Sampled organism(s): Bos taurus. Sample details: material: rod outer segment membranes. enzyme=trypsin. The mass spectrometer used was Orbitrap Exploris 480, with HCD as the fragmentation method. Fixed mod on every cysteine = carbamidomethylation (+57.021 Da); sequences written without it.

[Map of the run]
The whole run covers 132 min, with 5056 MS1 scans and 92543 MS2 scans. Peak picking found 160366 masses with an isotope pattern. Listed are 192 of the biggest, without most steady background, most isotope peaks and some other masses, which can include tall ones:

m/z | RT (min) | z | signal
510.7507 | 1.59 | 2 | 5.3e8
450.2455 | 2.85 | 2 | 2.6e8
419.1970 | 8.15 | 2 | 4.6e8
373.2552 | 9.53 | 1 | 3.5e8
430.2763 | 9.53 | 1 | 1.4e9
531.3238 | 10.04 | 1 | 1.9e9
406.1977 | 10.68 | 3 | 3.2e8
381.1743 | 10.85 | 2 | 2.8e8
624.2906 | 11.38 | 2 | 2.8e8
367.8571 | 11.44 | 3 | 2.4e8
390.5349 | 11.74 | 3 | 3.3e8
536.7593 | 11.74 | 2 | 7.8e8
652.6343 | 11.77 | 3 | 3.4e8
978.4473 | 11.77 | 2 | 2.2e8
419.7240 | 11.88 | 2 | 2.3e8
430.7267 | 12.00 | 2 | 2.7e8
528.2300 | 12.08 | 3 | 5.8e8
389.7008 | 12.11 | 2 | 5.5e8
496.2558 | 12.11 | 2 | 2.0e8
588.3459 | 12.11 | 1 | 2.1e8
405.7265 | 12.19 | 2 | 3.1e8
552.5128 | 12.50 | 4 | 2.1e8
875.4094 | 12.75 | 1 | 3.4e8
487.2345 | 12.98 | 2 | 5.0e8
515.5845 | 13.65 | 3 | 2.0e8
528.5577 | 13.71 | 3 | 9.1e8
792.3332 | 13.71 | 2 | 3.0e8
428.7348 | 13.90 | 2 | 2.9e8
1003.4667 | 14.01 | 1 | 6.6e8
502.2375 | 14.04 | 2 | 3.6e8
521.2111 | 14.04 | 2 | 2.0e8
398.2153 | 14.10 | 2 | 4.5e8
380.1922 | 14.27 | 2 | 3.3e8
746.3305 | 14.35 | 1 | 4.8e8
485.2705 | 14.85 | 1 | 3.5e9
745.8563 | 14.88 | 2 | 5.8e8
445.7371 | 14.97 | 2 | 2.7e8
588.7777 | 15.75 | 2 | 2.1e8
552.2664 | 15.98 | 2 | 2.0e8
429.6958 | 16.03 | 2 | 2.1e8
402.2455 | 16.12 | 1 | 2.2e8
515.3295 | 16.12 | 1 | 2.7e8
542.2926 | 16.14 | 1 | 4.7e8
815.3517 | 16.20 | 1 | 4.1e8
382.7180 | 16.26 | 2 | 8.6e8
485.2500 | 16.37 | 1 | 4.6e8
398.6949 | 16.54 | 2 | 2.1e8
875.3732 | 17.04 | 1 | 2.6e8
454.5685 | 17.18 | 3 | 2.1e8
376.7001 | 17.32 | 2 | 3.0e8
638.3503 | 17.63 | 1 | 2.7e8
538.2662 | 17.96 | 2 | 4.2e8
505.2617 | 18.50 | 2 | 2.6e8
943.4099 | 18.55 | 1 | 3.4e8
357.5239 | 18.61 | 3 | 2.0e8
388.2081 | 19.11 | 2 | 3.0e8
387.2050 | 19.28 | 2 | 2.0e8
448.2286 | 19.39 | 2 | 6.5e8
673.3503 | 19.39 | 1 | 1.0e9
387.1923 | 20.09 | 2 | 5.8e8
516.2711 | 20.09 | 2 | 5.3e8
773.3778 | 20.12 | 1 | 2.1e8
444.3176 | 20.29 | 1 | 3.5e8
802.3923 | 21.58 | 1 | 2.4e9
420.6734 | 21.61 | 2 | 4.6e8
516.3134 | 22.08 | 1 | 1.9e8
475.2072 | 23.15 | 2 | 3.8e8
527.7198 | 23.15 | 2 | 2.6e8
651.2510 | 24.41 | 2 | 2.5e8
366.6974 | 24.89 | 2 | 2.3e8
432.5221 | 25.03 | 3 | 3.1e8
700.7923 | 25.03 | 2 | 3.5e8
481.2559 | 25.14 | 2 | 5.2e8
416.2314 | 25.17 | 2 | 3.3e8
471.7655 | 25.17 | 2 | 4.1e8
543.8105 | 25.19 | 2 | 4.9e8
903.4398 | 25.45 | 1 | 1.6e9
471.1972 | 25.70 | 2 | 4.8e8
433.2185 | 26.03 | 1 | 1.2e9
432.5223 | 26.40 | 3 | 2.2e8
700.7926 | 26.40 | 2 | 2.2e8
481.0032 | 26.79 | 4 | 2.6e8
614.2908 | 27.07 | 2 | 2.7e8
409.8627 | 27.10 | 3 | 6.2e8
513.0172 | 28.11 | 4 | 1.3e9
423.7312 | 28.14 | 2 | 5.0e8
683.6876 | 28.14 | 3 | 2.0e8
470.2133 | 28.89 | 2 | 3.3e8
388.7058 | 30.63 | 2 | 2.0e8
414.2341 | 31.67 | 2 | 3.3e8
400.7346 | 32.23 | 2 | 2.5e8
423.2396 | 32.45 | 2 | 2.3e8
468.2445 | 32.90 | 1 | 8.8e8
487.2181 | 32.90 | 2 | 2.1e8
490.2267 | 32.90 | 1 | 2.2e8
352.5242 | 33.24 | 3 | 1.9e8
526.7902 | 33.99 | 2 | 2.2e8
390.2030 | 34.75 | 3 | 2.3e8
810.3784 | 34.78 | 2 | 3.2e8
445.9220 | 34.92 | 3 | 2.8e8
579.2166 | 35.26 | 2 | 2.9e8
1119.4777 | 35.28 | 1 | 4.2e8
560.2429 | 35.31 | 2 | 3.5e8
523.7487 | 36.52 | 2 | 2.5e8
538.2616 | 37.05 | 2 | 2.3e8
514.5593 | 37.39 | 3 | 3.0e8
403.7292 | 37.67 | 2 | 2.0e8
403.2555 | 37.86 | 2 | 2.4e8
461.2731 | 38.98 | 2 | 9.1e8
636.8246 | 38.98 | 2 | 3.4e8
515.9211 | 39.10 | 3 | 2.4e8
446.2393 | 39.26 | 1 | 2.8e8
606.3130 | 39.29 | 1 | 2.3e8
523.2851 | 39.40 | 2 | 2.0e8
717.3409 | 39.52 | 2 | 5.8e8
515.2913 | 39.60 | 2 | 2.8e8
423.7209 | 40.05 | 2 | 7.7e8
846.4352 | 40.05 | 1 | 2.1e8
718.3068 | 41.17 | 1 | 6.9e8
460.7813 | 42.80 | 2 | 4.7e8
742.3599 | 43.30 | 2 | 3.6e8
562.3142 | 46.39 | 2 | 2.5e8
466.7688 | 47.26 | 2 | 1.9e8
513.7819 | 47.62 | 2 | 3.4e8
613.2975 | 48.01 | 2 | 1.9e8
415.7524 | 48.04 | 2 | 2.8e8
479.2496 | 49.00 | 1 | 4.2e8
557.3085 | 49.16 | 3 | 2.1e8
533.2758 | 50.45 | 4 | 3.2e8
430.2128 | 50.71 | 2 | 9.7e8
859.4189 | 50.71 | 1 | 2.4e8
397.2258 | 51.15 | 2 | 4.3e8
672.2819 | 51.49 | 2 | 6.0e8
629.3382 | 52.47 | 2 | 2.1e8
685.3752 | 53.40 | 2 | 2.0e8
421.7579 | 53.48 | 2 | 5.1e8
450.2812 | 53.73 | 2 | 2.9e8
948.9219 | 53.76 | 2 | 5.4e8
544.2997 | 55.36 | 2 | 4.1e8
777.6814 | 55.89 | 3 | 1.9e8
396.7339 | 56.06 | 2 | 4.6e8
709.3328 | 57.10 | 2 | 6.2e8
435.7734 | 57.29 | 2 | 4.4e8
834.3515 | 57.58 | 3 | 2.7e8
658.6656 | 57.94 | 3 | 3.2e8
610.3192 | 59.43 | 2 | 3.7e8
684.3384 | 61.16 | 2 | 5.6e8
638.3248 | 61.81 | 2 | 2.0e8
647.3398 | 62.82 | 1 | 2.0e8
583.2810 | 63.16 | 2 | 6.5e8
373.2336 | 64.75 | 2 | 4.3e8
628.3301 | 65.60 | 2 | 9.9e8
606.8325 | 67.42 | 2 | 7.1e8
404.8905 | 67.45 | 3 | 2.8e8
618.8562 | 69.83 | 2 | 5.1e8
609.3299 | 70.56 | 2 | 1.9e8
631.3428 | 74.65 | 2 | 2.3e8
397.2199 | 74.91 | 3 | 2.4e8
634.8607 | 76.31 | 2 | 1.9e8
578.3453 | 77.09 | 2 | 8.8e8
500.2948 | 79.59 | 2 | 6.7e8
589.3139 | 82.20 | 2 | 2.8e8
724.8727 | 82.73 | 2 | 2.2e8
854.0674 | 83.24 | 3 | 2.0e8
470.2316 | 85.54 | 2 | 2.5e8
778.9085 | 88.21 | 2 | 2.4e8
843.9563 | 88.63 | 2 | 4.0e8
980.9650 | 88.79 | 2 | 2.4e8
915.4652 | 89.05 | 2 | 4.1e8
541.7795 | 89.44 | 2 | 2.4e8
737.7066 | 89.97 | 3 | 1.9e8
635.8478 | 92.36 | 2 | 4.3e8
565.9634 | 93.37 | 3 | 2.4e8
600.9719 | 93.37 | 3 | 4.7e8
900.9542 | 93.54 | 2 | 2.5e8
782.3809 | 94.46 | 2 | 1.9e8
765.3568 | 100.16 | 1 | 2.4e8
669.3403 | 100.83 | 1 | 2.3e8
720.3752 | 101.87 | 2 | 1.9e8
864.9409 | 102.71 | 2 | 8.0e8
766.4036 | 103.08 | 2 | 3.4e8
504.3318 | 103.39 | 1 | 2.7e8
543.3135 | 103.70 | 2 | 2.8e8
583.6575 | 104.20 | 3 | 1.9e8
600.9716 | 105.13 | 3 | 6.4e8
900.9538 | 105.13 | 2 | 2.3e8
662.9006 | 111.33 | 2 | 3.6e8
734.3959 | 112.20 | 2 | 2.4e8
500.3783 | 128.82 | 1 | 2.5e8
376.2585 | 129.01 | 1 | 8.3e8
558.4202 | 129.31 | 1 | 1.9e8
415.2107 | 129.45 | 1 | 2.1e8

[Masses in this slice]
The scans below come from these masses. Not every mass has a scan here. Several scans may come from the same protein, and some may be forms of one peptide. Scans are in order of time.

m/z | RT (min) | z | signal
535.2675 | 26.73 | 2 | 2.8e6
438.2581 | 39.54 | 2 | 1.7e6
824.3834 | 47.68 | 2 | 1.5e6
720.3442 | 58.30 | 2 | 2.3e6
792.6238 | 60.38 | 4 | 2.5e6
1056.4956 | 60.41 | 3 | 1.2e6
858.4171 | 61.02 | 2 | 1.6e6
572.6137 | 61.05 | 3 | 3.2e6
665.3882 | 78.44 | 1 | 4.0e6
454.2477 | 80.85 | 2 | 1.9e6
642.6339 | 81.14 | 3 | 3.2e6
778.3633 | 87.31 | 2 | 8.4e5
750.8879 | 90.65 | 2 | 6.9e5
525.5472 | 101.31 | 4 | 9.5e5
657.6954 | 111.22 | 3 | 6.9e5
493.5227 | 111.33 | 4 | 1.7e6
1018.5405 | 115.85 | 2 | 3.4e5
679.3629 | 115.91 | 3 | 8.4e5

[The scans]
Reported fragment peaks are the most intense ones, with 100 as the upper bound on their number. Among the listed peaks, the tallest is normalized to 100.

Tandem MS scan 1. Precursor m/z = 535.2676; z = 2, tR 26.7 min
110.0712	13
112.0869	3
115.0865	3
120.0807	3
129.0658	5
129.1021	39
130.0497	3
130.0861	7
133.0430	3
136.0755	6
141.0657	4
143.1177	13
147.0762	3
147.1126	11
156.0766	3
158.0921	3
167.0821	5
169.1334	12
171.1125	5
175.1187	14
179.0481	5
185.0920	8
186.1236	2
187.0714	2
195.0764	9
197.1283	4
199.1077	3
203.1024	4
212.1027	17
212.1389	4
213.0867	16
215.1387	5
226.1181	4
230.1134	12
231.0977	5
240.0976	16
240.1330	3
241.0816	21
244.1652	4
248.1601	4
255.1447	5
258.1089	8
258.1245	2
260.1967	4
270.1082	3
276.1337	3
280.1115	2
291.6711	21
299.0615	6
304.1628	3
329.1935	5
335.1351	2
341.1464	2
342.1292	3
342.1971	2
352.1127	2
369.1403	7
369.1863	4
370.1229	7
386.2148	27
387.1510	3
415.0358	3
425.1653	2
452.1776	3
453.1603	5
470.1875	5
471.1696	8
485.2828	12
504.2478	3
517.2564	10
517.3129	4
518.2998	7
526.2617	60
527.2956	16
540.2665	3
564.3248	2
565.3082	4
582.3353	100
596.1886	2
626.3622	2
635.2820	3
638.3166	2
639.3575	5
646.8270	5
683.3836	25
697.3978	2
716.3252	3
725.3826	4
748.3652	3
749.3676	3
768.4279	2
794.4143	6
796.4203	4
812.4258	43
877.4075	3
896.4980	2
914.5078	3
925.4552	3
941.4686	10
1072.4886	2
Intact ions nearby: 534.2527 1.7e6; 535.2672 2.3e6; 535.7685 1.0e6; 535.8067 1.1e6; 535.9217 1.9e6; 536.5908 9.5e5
Shortlist:
1) QEETPVGGPR - 0.99
Protein: NADH dehydrogenase [ubiquinone] 1 beta subcomplex subunit 9 (NDUFB9, Q02369)
Peak assignments:
582.3353: y6
526.2617: parent-H2O++
812.4258: y8
386.2148: y4
683.3836: y7
291.6711: y6++
241.0816: b2-NH3
212.1027: internal GGP
240.0976: b2-H2O
213.0867: internal ET-H2O
175.1187: y1
230.1134: a2
485.2828: y5
169.1334: internal PV-CO
941.4686: y9
258.1089: b2
471.1696: b4-NH3
369.1403: b3-H2O
370.1229: b3-NH3
794.4143: y8-H2O
470.1875: b4-H2O
231.0977: internal ET
329.1935: y3
171.1125: internal TP-CO
255.1447: y2-NH3
369.1863: y4-NH3
565.3082: y6-NH3
203.1024: internal ET-CO
197.1283: internal PV
387.1510: b3
199.1077: internal TP
158.0921: y1-NH3
112.0869: immonium R-NH3
877.4075: b9-H2O
342.1971: y7++

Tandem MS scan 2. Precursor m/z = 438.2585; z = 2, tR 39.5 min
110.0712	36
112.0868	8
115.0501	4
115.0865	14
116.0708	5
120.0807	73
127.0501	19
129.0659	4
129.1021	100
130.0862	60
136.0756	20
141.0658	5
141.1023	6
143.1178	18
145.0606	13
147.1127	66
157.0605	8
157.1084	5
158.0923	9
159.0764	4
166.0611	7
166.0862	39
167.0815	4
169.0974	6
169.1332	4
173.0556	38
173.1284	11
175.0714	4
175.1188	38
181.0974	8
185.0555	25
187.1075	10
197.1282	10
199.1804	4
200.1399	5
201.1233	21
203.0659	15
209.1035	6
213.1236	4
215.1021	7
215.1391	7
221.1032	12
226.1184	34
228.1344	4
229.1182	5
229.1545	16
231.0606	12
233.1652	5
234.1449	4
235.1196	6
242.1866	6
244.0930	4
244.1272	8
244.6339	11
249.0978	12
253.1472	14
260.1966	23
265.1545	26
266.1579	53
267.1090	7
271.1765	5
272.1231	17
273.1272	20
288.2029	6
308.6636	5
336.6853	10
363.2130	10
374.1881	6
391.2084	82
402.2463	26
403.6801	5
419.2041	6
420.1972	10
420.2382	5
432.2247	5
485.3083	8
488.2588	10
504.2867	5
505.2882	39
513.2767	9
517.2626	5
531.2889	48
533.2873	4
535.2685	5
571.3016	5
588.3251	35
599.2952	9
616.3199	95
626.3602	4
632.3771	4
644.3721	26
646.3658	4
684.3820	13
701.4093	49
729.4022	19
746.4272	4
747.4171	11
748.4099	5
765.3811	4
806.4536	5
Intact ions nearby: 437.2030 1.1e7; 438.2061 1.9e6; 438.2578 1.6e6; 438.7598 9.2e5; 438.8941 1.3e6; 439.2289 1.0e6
Shortlist:
1) RSFPQLK - 0.90
Protein: Annexin A7 (ANXA7, P20072) (or a close relative)
Peak assignments:
129.1021: y1-H2O
616.3199: b5
391.2084: b3
120.0807: immonium F
147.1127: y1
130.0862: y1-NH3
701.4093: a6
588.3251: a5
260.1966: y2
729.4022: b6
244.6339: b4++
488.2588: b4
363.2130: a3
599.2952: b5-NH3
485.3083: y4
112.0868: immonium R-NH3
242.1866: y2-H2O
308.6636: b5++
632.3771: y5

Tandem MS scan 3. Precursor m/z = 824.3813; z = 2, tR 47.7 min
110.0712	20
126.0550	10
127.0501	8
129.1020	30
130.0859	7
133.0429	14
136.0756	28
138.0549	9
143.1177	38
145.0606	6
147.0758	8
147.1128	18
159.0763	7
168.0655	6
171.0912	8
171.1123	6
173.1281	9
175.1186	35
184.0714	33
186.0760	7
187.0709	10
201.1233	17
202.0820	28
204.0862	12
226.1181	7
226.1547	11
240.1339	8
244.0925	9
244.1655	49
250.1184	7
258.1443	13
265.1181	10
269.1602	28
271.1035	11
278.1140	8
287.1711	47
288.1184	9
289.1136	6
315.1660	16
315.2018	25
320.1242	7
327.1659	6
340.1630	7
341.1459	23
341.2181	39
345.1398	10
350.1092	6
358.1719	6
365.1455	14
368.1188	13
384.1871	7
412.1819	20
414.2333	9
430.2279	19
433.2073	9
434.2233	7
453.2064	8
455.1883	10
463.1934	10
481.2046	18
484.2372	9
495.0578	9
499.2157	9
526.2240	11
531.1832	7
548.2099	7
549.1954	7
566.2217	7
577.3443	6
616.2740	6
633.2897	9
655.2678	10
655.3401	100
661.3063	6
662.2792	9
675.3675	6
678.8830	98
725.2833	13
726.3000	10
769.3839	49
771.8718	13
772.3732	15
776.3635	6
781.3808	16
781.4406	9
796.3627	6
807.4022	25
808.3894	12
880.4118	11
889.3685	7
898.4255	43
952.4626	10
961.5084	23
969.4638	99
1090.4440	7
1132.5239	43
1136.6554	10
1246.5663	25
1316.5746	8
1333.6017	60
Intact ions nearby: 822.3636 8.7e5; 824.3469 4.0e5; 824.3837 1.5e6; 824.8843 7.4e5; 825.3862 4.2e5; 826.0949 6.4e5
Shortlist:
1) GSGISNYAENPQDAPK - 0.99
Protein: apyrase (ENTPD3, A0A3Q1MDD8)
Peak assignments:
655.3401: y6
969.4638: y9
1333.6017: y12
769.3839: y7
244.1655: y2
287.1711: a4
898.4255: y8
1132.5239: y10
143.1177: internal GI-CO
184.0714: b3-H2O
129.1020: y1-H2O
202.0820: b3
136.0756: immonium Y
1246.5663: y11
315.2018: y3
341.1459: internal ENP
412.1819: internal AENP
430.2279: y4
147.1128: y1
201.1233: internal IS
315.1660: b4
365.1455: internal SNY
258.1443: internal SGI
226.1547: y2-H2O
880.4118: y8-H2O
187.0709: internal DA
455.1883: internal NPQD
173.1281: internal IS-CO
662.2792: b7-NH3
499.2157: b6-NH3
244.0925: internal EN
240.1339: internal SGI-H2O
127.0501: b2-H2O
1316.5746: y12-NH3
278.1140: internal NY
226.1181: internal PQ
384.1871: b5-H2O
159.0763: internal DA-CO
340.1630: internal NPQ
130.0859: y1-NH3
250.1184: internal NY-CO
145.0606: b2
171.1123: internal GI

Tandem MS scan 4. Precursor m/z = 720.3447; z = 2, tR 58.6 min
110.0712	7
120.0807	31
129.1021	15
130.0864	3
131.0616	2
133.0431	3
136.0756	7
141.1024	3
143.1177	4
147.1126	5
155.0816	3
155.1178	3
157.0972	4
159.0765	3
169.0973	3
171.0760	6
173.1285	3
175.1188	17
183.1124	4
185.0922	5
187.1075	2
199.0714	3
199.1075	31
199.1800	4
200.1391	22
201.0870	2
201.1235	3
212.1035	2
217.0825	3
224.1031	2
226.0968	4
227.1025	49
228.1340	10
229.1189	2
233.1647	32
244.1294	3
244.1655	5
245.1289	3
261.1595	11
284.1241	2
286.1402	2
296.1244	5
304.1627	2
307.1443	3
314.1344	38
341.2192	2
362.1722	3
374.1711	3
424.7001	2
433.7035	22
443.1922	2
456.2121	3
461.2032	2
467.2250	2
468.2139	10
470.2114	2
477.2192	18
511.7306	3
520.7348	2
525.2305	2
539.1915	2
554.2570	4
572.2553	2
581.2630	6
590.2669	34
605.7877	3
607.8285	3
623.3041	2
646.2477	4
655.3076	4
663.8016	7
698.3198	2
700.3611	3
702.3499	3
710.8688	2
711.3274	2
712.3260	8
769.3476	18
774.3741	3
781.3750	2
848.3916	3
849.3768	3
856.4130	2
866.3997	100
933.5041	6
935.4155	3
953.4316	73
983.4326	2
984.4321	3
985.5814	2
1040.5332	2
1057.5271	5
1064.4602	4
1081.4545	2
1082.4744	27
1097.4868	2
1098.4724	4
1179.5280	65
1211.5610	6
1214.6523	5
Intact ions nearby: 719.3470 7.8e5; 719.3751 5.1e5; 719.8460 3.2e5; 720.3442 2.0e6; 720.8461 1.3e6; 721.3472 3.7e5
Shortlist:
1) IFPESPGGTSYER - 0.99
Protein: NADH dehydrogenase [ubiquinone] 1 beta subcomplex subunit 9 (NDUFB9, Q02369)
Peak assignments:
866.3997: y8
953.4316: y9
1179.5280: y11
227.1025: internal PE
314.1344: internal PES
590.2669: y11++
233.1647: a2
199.1075: internal PE-CO
120.0807: immonium F
1082.4744: y10
433.7035: y8++
769.3476: y7
477.2192: y9++
175.1188: y1
261.1595: b2
468.2139: y9-H2O++
712.3260: y6
663.8016: y12++
136.0756: immonium Y
581.2630: y11-H2O++
296.1244: internal PES-H2O
185.0922: internal SP
554.2570: y4
1064.4602: y10-H2O
157.0972: internal SP-CO
655.3076: y5
935.4155: y9-H2O
217.0825: internal ES
199.0714: internal ES-H2O
245.1289: internal FP
849.3768: y8-NH3
374.1711: internal FPE
155.0816: internal PG
848.3916: y8-H2O
159.0765: internal GT
424.7001: y8-H2O++
467.2250: y3
525.2305: internal PESPGG
212.1035: internal PGG
304.1627: y2
461.2032: internal FPES

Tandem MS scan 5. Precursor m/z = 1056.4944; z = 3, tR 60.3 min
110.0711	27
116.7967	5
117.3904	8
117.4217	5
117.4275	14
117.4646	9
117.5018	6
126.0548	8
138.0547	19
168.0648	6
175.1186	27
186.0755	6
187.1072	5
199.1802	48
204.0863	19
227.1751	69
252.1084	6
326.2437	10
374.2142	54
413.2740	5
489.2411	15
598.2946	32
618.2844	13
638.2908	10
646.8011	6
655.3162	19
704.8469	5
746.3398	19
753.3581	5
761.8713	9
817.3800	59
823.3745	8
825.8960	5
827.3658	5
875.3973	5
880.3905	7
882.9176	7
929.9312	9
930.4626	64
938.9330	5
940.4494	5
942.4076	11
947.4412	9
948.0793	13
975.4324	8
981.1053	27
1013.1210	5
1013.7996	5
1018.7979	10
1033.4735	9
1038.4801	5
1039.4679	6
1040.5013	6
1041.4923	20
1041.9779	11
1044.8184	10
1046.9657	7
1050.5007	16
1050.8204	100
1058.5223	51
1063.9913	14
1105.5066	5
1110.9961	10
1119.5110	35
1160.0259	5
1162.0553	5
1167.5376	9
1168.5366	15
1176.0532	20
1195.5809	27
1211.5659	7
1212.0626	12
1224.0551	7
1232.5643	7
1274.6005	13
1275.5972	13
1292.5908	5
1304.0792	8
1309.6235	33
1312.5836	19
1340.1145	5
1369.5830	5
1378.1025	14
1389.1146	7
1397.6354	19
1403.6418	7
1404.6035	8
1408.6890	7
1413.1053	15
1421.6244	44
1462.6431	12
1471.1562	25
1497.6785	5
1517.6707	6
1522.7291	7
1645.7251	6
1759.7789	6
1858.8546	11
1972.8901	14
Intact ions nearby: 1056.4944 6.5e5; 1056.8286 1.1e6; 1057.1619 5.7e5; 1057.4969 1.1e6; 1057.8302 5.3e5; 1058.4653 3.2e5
Shortlist:
1) LLVSMCQGNRDENQNVNHQLAQEDAQR - 0.99
Protein: Annexin A7 (ANXA7, P20072)
Peak assignments:
1050.8204: parent-NH3+++
227.1751: b2
930.4626: y8
817.3800: y7
374.2142: y3
1058.5223: y9
199.1802: a2
1421.6244: y24++
1119.5110: b19++
1309.6235: y11
598.2946: y10++
981.1053: y25+++
110.0711: immonium H
175.1186: y1
1195.5809: y10
1471.1562: y25++
1041.4923: y9-NH3
1176.0532: b20++
1397.6354: b24++
746.3398: y6
655.3162: y11++
1312.5836: y22++
1050.5007: parent-H2O+++
1413.1053: y24-NH3++
489.2411: y4
1168.5366: y20++
1972.8901: b17
1378.1025: y23++
948.0793: y24+++
1274.6005: b11
1275.5972: b22++
618.2844: y5
1462.6431: y25-NH3++
1212.0626: b21++ M+1
1858.8546: b16
1018.7979: y26+++
326.2437: b3
1110.9961: b19-NH3++
929.9312: b16++
947.4412: y16++
761.8713: y13++
1167.5376: b20-NH3++
1304.0792: y22-NH3++
823.3745: b14++
1522.7291: y13
1403.6418: b12
1389.1146: b24-NH3++
1211.5659: b21++
880.3905: b15++
1046.9657: b18-NH3++
1408.6890: y12
882.9176: y15++
1224.0551: y21-NH3++
1232.5643: y21++
1759.7789: b15
1517.6707: b13
1040.5013: y9-H2O
1645.7251: b14
646.8011: y11-NH3++
252.1084: internal NH
753.3581: y13-NH3++
413.2740: b4
1340.1145: b23++
1160.0259: y20-NH3++
1369.5830: y23-NH3++
187.1072: internal VS
825.8960: y14++
938.9330: y16-NH3++
1292.5908: y11-NH3
704.8469: y12++

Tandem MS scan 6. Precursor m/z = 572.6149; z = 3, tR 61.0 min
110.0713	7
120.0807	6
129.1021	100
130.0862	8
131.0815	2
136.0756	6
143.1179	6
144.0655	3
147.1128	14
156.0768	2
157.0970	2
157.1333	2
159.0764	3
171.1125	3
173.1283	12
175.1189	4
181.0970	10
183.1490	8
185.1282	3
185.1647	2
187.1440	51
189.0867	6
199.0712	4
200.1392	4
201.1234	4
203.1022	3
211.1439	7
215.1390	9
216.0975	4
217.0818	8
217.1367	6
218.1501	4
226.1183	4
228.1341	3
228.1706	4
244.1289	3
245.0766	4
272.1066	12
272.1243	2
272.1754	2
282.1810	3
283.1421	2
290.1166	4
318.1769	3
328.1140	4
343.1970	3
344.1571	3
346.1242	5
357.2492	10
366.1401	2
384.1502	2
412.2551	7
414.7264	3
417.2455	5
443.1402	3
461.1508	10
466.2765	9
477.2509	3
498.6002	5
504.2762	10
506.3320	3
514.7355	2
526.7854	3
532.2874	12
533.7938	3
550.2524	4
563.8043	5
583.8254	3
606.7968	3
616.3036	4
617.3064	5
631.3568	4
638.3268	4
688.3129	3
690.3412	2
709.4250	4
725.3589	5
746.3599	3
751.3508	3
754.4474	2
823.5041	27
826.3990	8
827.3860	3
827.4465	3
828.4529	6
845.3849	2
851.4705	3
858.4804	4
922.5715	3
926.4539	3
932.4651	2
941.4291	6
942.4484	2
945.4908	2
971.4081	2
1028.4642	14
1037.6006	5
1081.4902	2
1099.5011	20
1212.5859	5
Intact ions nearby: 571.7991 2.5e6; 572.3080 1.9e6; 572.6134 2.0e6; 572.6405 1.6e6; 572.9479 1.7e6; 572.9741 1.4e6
Shortlist:
1) TLGTMIASDTSGDYRK - 0.99
Protein: Annexin A7 (ANXA7, P20072)
Peak assignments:
129.1021: y1-H2O
187.1440: a2
1099.5011: y10
147.1128: y1
1028.4642: y9
272.1066: internal GTM-H2O
215.1390: b2
466.2765: y3
826.3990: y7
130.0862: y1-NH3
941.4291: y8
136.0756: immonium Y
725.3589: y6
1212.5859: y11
290.1166: internal GTM
550.2524: y10++
638.3268: y5
751.3508: y14++
606.7968: y11++
1081.4902: y10-H2O
514.7355: y9++

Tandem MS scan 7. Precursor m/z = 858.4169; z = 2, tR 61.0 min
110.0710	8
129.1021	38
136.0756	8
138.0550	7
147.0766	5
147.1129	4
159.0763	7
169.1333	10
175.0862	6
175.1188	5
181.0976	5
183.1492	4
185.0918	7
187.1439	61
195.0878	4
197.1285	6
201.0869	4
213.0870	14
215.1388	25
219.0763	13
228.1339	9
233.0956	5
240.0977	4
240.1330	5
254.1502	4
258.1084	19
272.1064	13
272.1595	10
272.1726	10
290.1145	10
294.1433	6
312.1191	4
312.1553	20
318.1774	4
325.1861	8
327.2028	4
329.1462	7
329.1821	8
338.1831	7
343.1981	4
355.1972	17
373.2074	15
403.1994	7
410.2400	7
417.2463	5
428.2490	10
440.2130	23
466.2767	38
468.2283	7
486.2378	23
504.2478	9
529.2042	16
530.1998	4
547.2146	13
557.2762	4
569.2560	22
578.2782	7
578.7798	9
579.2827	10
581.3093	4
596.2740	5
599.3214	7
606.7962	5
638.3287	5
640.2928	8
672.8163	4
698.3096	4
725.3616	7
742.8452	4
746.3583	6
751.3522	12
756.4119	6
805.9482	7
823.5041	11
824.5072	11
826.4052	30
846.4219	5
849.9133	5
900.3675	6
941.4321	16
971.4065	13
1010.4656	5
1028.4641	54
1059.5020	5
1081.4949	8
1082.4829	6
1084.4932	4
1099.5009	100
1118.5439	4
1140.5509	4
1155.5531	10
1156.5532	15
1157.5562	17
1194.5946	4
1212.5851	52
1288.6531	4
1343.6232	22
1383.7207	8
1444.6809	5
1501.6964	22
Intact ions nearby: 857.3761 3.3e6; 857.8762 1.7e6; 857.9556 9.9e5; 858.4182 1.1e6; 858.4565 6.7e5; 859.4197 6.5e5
Same neutral mass as scan 6, at another charge and at about the same time. The peaks in common include scan 6's y6, y7, y8, y9, y10, y11, y11++ and y14++.
Shortlist:
1) TLGTMIASDTSGDYRK - 0.99
Protein: Annexin A7 (ANXA7, P20072)
Peak assignments:
1099.5009: y10
187.1439: a2
1028.4641: y9
1212.5851: y11
466.2767: y3
129.1021: y1-H2O
826.4052: y7
215.1388: b2
486.2378: b5-H2O
1501.6964: y14
1343.6232: y12
355.1972: b4-H2O
941.4321: y8
373.2074: b4
272.1064: internal GTM-H2O
751.3522: y14++
272.1595: b3
290.1145: internal GTM
504.2478: b5
136.0756: immonium Y
1081.4949: y10-H2O
725.3616: y6
599.3214: b6-H2O
403.1994: internal LGTM
159.0763: internal GT
1082.4829: y10-NH3
197.1285: b2-H2O
1444.6809: y13
606.7962: y11++
638.3287: y5
233.0956: internal TM
254.1502: b3-H2O
581.3093: y4
742.8452: y14-NH3++
147.1129: y1

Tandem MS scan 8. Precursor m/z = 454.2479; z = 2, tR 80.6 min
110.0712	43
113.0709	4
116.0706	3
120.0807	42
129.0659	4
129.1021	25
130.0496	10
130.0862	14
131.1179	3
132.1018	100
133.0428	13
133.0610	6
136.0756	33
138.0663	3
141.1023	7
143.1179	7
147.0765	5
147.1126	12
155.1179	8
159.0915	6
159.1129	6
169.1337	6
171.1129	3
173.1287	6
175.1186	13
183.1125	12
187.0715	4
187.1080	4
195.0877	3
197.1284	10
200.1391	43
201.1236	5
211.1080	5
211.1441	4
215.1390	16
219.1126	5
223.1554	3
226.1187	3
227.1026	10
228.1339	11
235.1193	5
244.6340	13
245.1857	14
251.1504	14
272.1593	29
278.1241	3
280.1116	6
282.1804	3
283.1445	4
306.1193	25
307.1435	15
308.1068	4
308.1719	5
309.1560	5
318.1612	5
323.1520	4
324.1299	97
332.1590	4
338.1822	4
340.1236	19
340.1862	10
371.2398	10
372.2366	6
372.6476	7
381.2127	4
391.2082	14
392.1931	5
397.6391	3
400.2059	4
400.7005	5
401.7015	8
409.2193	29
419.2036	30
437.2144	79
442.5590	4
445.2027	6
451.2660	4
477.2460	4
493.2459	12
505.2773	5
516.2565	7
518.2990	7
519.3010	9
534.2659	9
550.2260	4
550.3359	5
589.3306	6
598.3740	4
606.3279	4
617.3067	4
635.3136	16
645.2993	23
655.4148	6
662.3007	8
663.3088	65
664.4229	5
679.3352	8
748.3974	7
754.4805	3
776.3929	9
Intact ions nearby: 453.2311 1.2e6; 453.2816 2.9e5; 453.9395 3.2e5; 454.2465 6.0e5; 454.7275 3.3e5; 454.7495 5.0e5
Shortlist:
1) EGHLPEIL - 0.98
Protein: Cystine/glutamate transporter (SLC7A11, G3N179)
Peak assignments:
132.1018: y1
324.1299: b3
437.2144: b4
663.3088: b6
110.0712: immonium H
419.2036: b4-H2O
409.2193: a4
306.1193: b3-H2O
645.2993: b6-H2O
635.3136: a6
251.1504: internal HL
245.1857: y2
340.1862: internal LPE
227.1026: internal PE
534.2659: b5
776.3929: b7
748.3974: a7
516.2565: b5-H2O
219.1126: b4++
308.1719: internal GHL
477.2460: internal HLPE
332.1590: b6++
211.1441: internal LP
187.0715: b2
323.1520: b6-H2O++
195.0877: internal GH
223.1554: internal HL-CO

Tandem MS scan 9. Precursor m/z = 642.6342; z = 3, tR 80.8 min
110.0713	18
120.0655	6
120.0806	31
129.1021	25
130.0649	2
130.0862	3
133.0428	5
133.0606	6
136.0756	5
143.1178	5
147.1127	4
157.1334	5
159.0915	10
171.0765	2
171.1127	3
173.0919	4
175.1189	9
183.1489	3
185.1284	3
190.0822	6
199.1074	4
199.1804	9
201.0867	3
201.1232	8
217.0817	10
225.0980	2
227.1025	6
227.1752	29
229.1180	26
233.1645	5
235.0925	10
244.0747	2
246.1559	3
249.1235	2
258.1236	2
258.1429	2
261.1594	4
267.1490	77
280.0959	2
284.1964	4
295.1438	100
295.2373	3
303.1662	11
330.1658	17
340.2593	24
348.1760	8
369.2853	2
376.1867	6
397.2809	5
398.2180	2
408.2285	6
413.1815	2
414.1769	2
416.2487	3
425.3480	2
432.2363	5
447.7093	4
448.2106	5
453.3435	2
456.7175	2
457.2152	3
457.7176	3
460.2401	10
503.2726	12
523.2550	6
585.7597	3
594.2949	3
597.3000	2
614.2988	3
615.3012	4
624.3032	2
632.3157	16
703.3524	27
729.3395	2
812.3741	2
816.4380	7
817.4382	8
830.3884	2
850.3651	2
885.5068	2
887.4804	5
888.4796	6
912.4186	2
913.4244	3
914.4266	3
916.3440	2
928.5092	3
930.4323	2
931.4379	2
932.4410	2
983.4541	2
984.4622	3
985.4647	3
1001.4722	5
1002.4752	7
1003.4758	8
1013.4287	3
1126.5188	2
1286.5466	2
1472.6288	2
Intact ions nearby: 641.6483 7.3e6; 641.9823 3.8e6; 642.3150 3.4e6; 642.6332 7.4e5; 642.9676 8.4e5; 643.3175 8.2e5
Shortlist:
1) KVPEWCLDDWHPSEK - 0.80
2) anything else - 0.20
Protein: NADH dehydrogenase [ubiquinone] 1 beta subcomplex subunit 9 (NDUFB9, Q02369), if the peptide is right
Peak assignments:
129.1021: y1-H2O
110.0713: immonium H
460.2401: y4
159.0915: immonium W
133.0428: immonium C(cam)
147.1127: y1
173.0919: y3-H2O++
1013.4287: y8
130.0862: y1-NH3
1286.5466: y10
1126.5188: y9
258.1429: y2-H2O
597.3000: y5
1472.6288: y11

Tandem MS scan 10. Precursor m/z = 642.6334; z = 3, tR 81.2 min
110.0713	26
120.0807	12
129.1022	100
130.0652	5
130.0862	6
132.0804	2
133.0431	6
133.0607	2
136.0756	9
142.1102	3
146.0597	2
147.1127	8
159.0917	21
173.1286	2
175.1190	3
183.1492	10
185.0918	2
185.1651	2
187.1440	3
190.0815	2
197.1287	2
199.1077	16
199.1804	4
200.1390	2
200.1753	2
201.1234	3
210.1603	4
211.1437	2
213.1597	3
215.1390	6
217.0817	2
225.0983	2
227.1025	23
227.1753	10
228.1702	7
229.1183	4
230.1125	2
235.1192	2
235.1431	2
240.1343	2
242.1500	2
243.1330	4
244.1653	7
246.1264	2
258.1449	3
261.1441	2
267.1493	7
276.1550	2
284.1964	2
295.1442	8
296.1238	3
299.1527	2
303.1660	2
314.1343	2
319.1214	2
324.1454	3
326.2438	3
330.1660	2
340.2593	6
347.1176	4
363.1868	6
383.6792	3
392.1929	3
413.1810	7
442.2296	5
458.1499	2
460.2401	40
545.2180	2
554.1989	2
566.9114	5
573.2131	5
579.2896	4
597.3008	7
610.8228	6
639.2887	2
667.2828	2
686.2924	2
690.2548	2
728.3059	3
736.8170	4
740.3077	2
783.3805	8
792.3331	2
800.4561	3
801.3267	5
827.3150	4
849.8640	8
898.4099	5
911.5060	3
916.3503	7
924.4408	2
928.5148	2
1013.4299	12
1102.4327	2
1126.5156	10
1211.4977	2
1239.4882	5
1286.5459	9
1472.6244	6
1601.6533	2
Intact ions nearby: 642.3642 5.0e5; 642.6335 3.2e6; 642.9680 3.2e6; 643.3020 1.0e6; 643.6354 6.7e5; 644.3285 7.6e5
Shortlist:
1) KVPEWCLDDWHPSEK - 0.99
Protein: NADH dehydrogenase [ubiquinone] 1 beta subcomplex subunit 9 (NDUFB9, Q02369)
Peak assignments:
129.1022: y1-H2O
460.2401: y4
110.0713: immonium H
159.0917: immonium W
1013.4299: y8
1126.5156: y9
1286.5459: y10
147.1127: y1
849.8640: y13++
783.3805: y6
413.1810: internal PEW
597.3008: y5
228.1702: b2
130.0862: y1-NH3
1472.6244: y11
133.0431: immonium C(cam)
363.1868: y3
573.2131: internal PEWC
898.4099: y7
566.9114: y13+++
442.2296: y4-H2O
801.3267: internal PEWCLD
579.2896: y5-H2O
210.1603: b2-H2O
736.8170: y11++
258.1449: y2-H2O
392.1929: y6++
296.1238: internal PSE-H2O
728.3059: y11-NH3++
383.6792: y6-NH3++
314.1343: internal PSE
200.1753: a2
554.1989: internal DDWH
276.1550: y2
211.1437: b2-NH3
792.3331: y12-H2O++
686.2924: internal PEWCL
299.1527: y5++

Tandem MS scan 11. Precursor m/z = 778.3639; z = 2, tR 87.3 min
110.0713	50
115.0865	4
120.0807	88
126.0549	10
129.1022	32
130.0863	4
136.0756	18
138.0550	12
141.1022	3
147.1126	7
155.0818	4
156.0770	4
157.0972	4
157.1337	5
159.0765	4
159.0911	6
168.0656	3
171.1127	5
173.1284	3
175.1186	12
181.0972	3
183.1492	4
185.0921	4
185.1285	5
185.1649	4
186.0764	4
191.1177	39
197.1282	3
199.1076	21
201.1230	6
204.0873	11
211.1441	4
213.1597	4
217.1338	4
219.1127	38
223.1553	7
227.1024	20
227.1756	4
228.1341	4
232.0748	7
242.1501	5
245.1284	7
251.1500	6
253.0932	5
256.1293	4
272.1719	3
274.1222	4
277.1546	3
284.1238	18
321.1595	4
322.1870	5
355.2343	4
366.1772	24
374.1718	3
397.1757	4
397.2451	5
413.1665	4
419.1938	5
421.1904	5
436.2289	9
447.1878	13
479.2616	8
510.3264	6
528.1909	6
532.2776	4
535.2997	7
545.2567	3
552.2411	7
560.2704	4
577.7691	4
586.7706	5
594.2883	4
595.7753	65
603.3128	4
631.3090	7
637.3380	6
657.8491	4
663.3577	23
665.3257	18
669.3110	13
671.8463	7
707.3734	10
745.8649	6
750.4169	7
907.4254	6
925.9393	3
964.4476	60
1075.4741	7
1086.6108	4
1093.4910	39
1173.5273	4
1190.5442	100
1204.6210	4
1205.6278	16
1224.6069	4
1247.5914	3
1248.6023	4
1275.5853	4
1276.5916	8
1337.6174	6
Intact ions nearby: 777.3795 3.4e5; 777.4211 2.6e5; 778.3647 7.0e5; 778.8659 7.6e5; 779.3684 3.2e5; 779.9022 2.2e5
Shortlist:
1) AFFPEGEDQVNFR - 0.99
Protein: Calcineurin B homologous protein 1 (CHP1, Q3SYS6)
Peak assignments:
1190.5442: y10
120.0807: immonium F
595.7753: y10++
964.4476: y8
191.1177: a2
1093.4910: y9
219.1127: b2
366.1772: b3
663.3577: y5
199.1076: internal PE-CO
227.1024: internal PE
284.1238: internal PEG
669.3110: y11++
175.1186: y1
436.2289: y3
535.2997: y4
245.1284: internal FP
1075.4741: y9-H2O
907.4254: y7
1337.6174: y11
528.1909: internal PEGED
586.7706: y10-H2O++
322.1870: y2
413.1665: internal PEGE
217.1338: internal FP-CO
1173.5273: y10-NH3
228.1341: internal QV
374.1718: internal FPE

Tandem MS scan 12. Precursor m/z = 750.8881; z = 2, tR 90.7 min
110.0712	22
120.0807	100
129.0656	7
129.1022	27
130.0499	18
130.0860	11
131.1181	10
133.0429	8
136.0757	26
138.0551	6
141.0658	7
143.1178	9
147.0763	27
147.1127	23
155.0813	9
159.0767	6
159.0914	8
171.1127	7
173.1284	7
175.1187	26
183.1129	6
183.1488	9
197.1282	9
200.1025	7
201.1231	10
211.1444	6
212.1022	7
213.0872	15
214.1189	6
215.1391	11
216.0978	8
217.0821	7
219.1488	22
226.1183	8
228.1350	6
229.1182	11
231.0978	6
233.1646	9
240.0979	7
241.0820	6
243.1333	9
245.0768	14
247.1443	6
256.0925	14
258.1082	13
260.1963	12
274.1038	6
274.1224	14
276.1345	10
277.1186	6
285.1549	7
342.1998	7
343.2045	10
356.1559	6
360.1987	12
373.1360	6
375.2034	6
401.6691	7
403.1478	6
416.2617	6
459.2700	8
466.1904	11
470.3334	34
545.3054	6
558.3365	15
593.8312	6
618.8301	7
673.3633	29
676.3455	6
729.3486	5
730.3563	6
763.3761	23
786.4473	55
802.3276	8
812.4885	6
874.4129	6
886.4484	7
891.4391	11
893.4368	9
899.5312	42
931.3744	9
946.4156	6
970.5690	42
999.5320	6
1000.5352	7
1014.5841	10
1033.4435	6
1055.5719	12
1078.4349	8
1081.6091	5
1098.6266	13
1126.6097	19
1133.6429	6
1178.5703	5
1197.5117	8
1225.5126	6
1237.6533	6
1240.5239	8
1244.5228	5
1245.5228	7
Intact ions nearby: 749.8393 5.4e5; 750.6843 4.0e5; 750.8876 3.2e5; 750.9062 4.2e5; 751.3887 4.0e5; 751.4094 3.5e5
Shortlist:
1) GTDEQAIIDVVANR - 0.99
Protein: Annexin A7 (ANXA7, P20072)
Peak assignments:
786.4473: y7
899.5312: y8
970.5690: y9
673.3633: y6
175.1187: y1
558.3365: y5
256.0925: b3-H2O
1098.6266: y10
360.1987: y3
459.2700: y4
285.1549: internal VAN
141.0658: b2-H2O
342.1998: internal IID
403.1478: b4
373.1360: internal DEQ
159.0767: b2
274.1038: b3
1081.6091: y10-NH3

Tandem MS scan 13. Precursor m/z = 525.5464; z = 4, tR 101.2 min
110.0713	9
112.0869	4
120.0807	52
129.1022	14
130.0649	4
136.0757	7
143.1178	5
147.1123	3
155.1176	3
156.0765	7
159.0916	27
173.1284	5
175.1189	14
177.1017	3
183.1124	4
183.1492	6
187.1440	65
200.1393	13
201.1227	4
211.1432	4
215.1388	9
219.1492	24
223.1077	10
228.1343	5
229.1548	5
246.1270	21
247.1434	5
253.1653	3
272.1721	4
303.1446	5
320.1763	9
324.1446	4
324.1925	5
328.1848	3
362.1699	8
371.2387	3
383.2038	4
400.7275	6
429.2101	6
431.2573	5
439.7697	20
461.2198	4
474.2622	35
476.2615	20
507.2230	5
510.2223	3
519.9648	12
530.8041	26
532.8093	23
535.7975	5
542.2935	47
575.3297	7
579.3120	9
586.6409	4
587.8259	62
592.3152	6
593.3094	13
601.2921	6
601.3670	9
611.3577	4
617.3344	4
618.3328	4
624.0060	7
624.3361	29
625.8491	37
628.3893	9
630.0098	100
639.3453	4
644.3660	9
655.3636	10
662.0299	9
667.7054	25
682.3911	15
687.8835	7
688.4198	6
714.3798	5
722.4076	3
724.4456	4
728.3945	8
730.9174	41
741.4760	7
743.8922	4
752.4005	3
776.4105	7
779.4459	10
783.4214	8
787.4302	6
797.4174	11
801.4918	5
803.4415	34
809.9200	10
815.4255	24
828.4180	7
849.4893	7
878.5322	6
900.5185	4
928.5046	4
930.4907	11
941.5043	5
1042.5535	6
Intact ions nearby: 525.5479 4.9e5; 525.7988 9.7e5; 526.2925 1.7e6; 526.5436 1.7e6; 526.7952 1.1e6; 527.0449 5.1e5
Shortlist:
1) KQGDLPPLWWHIVTRPR - 0.99
Protein: NADH dehydrogenase [ubiquinone] 1 beta subcomplex subunit 9 (NDUFB9, Q02369)
Peak assignments:
120.0807: b2-H2O++
542.2935: b5
730.9174: y11++
625.8491: y9++
159.0916: immonium W
532.8093: y8++
439.7697: y7++
682.3911: y10++
175.1189: y1
519.9648: y12+++
779.4459: y12++
320.1763: b6++
110.0713: immonium H
628.3893: y5
741.4760: y6
849.4893: b8
429.2101: b4
878.5322: y7
431.2573: y7-NH3++
272.1721: y2
639.3453: b6
724.4456: y6-NH3
617.3344: y9-NH3++
112.0869: immonium R-NH3
611.3577: y5-NH3
722.4076: y11-NH3++
371.2387: y6++
510.2223: internal WWH

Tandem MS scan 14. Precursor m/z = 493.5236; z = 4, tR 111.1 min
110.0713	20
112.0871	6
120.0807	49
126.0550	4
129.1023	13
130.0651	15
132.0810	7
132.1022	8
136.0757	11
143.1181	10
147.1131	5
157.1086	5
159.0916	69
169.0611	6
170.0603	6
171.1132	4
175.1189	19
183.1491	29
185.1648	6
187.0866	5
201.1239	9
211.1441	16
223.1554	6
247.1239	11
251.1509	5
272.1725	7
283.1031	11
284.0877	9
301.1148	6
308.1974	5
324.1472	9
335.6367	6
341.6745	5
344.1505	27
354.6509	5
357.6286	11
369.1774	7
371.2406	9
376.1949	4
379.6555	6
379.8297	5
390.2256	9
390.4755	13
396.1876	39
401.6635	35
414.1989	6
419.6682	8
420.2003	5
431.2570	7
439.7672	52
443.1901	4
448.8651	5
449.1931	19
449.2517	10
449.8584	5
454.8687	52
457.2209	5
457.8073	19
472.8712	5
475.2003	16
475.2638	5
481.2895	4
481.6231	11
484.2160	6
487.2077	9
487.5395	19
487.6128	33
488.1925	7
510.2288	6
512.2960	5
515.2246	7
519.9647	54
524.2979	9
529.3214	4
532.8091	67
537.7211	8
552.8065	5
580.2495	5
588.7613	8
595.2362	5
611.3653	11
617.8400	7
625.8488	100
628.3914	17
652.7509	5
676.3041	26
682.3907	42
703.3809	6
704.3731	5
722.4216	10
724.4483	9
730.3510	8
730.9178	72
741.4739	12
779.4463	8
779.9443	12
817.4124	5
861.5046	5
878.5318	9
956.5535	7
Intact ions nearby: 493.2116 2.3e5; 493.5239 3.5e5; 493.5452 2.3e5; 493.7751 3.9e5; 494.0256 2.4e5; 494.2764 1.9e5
Compared with scan 13, this peptide measures about 128.09 Da lighter. Shared peaks include that scan's y7, y7++, y8++, y9++, y10++, y11++, y12++ and y12+++. Shifted by that mass: that scan's b4 to 301.1148 (b3 here), b5 to 414.1989 (b4 here).
Shortlist:
1) QGDLPPLWWHIVTRPR - 0.99
Protein: NADH dehydrogenase [ubiquinone] 1 beta subcomplex subunit 9 (NDUFB9, Q02369)
Peak assignments:
625.8488: y9++
730.9178: y11++
159.0916: immonium W
532.8091: y8++
519.9647: y12+++
439.7672: y7++
682.3907: y10++
396.1876: b4-H2O
487.6128: y11+++
183.1491: internal LP-CO
110.0713: immonium H
175.1189: y1
628.3914: y5
211.1441: internal LP
779.9443: y12++ M+1
741.4739: y6
611.3653: y5-NH3
283.1031: b3-H2O
371.2406: y6++
724.4483: y6-NH3
284.0877: b3-NH3
524.2979: y8-NH3++
324.1472: internal WH
201.1239: internal VT
878.5318: y7
779.4463: y12++
272.1725: y2
431.2570: y7-NH3++
414.1989: b4
703.3809: b7-H2O
510.2288: internal WWH
223.1554: internal HI-CO
169.0611: b2-NH3
112.0871: immonium R-NH3
301.1148: b3
308.1974: internal LPP
251.1509: internal HI
157.1086: y1-H2O
512.2960: y4-NH3
861.5046: y7-NH3
817.4124: internal PPLWWH
529.3214: y4

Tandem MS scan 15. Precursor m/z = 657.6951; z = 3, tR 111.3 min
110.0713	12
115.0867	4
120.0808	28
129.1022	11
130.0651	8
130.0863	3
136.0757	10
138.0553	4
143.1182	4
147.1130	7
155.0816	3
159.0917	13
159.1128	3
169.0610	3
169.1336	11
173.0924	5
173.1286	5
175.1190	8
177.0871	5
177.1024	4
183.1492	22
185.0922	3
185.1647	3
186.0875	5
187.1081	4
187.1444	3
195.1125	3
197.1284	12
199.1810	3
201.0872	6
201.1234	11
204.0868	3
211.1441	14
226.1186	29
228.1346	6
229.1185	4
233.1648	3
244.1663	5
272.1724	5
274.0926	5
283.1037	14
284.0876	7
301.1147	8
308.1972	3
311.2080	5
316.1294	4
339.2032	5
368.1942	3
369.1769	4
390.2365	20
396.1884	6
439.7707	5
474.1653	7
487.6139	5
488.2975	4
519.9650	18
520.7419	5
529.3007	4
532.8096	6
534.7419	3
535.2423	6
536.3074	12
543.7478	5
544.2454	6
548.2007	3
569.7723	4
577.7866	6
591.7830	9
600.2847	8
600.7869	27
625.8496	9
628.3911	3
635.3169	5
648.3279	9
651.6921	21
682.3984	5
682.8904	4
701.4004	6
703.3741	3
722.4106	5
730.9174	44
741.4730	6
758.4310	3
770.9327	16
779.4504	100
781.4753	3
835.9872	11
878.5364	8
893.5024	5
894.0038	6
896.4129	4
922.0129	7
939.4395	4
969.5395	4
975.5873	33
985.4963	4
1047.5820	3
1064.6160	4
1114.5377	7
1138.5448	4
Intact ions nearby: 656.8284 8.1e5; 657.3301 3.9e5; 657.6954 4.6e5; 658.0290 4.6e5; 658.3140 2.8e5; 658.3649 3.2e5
Same neutral mass as scan 14, at another charge and at about the same time. Recurring here: scan 14's y6, y7, y7++, y8++, y9++, y10++, y11++ and y12++.
Shortlist:
1) QGDLPPLWWHIVTRPR - 0.99
Protein: NADH dehydrogenase [ubiquinone] 1 beta subcomplex subunit 9 (NDUFB9, Q02369)
Peak assignments:
779.4504: y12++
730.9174: y11++
651.6921: parent-H2O+++
770.9327: y12-NH3++
283.1037: b3-H2O
159.0917: immonium W
110.0713: immonium H
835.9872: y13++
625.8496: y9++
301.1147: b3
878.5364: y7
175.1190: y1
284.0876: b3-NH3
922.0129: y15++
396.1884: b4-H2O
532.8096: y8++
894.0038: y14++ M+1
741.4730: y6
682.3984: y10++
186.0875: b2
272.1724: y2
439.7707: y7++
722.4106: y11-NH3++
893.5024: y14++
1064.6160: y8
703.3741: b7-H2O
169.0610: b2-NH3
1047.5820: y8-NH3
308.1972: internal LPP
628.3911: y5

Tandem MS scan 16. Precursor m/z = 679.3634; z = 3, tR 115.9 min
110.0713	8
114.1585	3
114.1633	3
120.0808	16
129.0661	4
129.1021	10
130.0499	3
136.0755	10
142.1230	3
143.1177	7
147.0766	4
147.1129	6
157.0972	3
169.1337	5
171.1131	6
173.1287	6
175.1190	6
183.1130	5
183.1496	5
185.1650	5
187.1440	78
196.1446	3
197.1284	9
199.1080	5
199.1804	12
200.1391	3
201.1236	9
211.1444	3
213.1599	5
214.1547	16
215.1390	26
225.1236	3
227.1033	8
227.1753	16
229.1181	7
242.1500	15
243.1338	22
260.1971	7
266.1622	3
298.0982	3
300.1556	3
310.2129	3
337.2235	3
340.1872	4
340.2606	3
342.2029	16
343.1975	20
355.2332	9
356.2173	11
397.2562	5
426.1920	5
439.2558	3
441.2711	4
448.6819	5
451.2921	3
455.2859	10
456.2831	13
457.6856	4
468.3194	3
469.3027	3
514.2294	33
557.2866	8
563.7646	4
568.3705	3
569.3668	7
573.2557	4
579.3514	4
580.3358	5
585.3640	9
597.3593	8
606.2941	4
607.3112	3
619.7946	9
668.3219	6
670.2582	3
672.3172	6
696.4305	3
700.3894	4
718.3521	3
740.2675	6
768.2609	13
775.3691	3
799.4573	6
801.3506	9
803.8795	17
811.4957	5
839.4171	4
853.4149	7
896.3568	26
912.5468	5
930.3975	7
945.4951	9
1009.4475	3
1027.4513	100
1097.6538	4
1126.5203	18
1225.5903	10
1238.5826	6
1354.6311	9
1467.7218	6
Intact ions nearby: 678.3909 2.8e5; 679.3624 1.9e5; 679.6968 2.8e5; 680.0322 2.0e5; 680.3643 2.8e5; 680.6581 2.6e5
Shortlist:
1) TLQIILEVVPEEDCHKL - 0.99
Protein: Cystine/glutamate transporter (SLC7A11, G3N179)
Peak assignments:
1027.4513: y8
187.1440: a2
514.2294: y8++
215.1390: b2
243.1338: internal LE
343.1975: b3
1126.5203: y9
214.1547: internal LQ-CO
227.1753: internal II
342.2029: internal LEV
242.1500: internal LQ
456.2831: b4
768.2609: internal PEEDCH
199.1804: internal II-CO
356.2173: internal ILE
455.2859: internal ILEV
1225.5903: y10
201.1236: internal EV-CO
355.2332: internal LQI
1354.6311: y11
801.3506: y6
197.1284: b2-H2O
557.2866: y4
110.0713: immonium H
227.1033: internal PE
569.3668: b5
229.1181: internal EV
930.3975: y7
260.1971: y2
1467.7218: y12
672.3172: y5
397.2562: y3
199.1080: internal PE-CO
426.1920: internal CHK
811.4957: b7
563.7646: y9++
441.2711: internal LEVV
468.3194: internal LQII
266.1622: internal HK
225.1236: internal LE-H2O
439.2558: b4-NH3
1009.4475: y8-H2O
469.3027: internal IILE
340.2606: internal IIL
298.0982: internal CH

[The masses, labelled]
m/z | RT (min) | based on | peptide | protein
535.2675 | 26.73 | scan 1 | QEETPVGGPR | NDUFB9
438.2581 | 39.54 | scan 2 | RSFPQLK | ANXA7 (or a close relative)
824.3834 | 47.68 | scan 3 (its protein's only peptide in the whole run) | GSGISNYAENPQDAPK | ENTPD3 (rests on one peptide)
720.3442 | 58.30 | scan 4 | IFPESPGGTSYER | NDUFB9
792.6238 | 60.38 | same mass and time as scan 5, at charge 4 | LLVSMCQGNRDENQNVNHQLAQEDAQR | ANXA7
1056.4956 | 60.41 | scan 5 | LLVSMCQGNRDENQNVNHQLAQEDAQR | ANXA7
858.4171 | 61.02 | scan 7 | TLGTMIASDTSGDYRK | ANXA7
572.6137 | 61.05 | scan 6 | TLGTMIASDTSGDYRK | ANXA7
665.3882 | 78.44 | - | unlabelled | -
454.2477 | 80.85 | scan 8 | EGHLPEIL | SLC7A11
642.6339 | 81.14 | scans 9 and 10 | KVPEWCLDDWHPSEK | NDUFB9
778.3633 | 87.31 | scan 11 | AFFPEGEDQVNFR | CHP1
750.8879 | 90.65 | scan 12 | GTDEQAIIDVVANR | ANXA7
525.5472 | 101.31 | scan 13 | KQGDLPPLWWHIVTRPR | NDUFB9
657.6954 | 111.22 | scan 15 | QGDLPPLWWHIVTRPR | NDUFB9
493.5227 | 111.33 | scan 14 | QGDLPPLWWHIVTRPR | NDUFB9
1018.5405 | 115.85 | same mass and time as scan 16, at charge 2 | TLQIILEVVPEEDCHKL | SLC7A11
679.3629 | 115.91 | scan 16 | TLQIILEVVPEEDCHKL | SLC7A11

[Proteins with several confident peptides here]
- Scans 1, 4, 10, 13, 14 and 15: 5 peptides of NADH dehydrogenase [ubiquinone] 1 beta subcomplex subunit 9 (NDUFB9, Q02369). These scans cover residues 81-93, 98-112, 141-150 and 159-175 of its 179 residues. Scan 9 may belong here too.
- Scans 2, 5, 6, 7 and 12: 4 peptides of Annexin A7 (ANXA7, P20072). These scans cover residues 177-190, 297-323, 346-352 and 440-455 of its 463 residues. 1 of the peptides could also come from a close relative.
- Scans 8 and 16: 2 peptides of Cystine/glutamate transporter (SLC7A11, G3N179). These scans cover residues 348-355 and 487-503 of its 503 residues.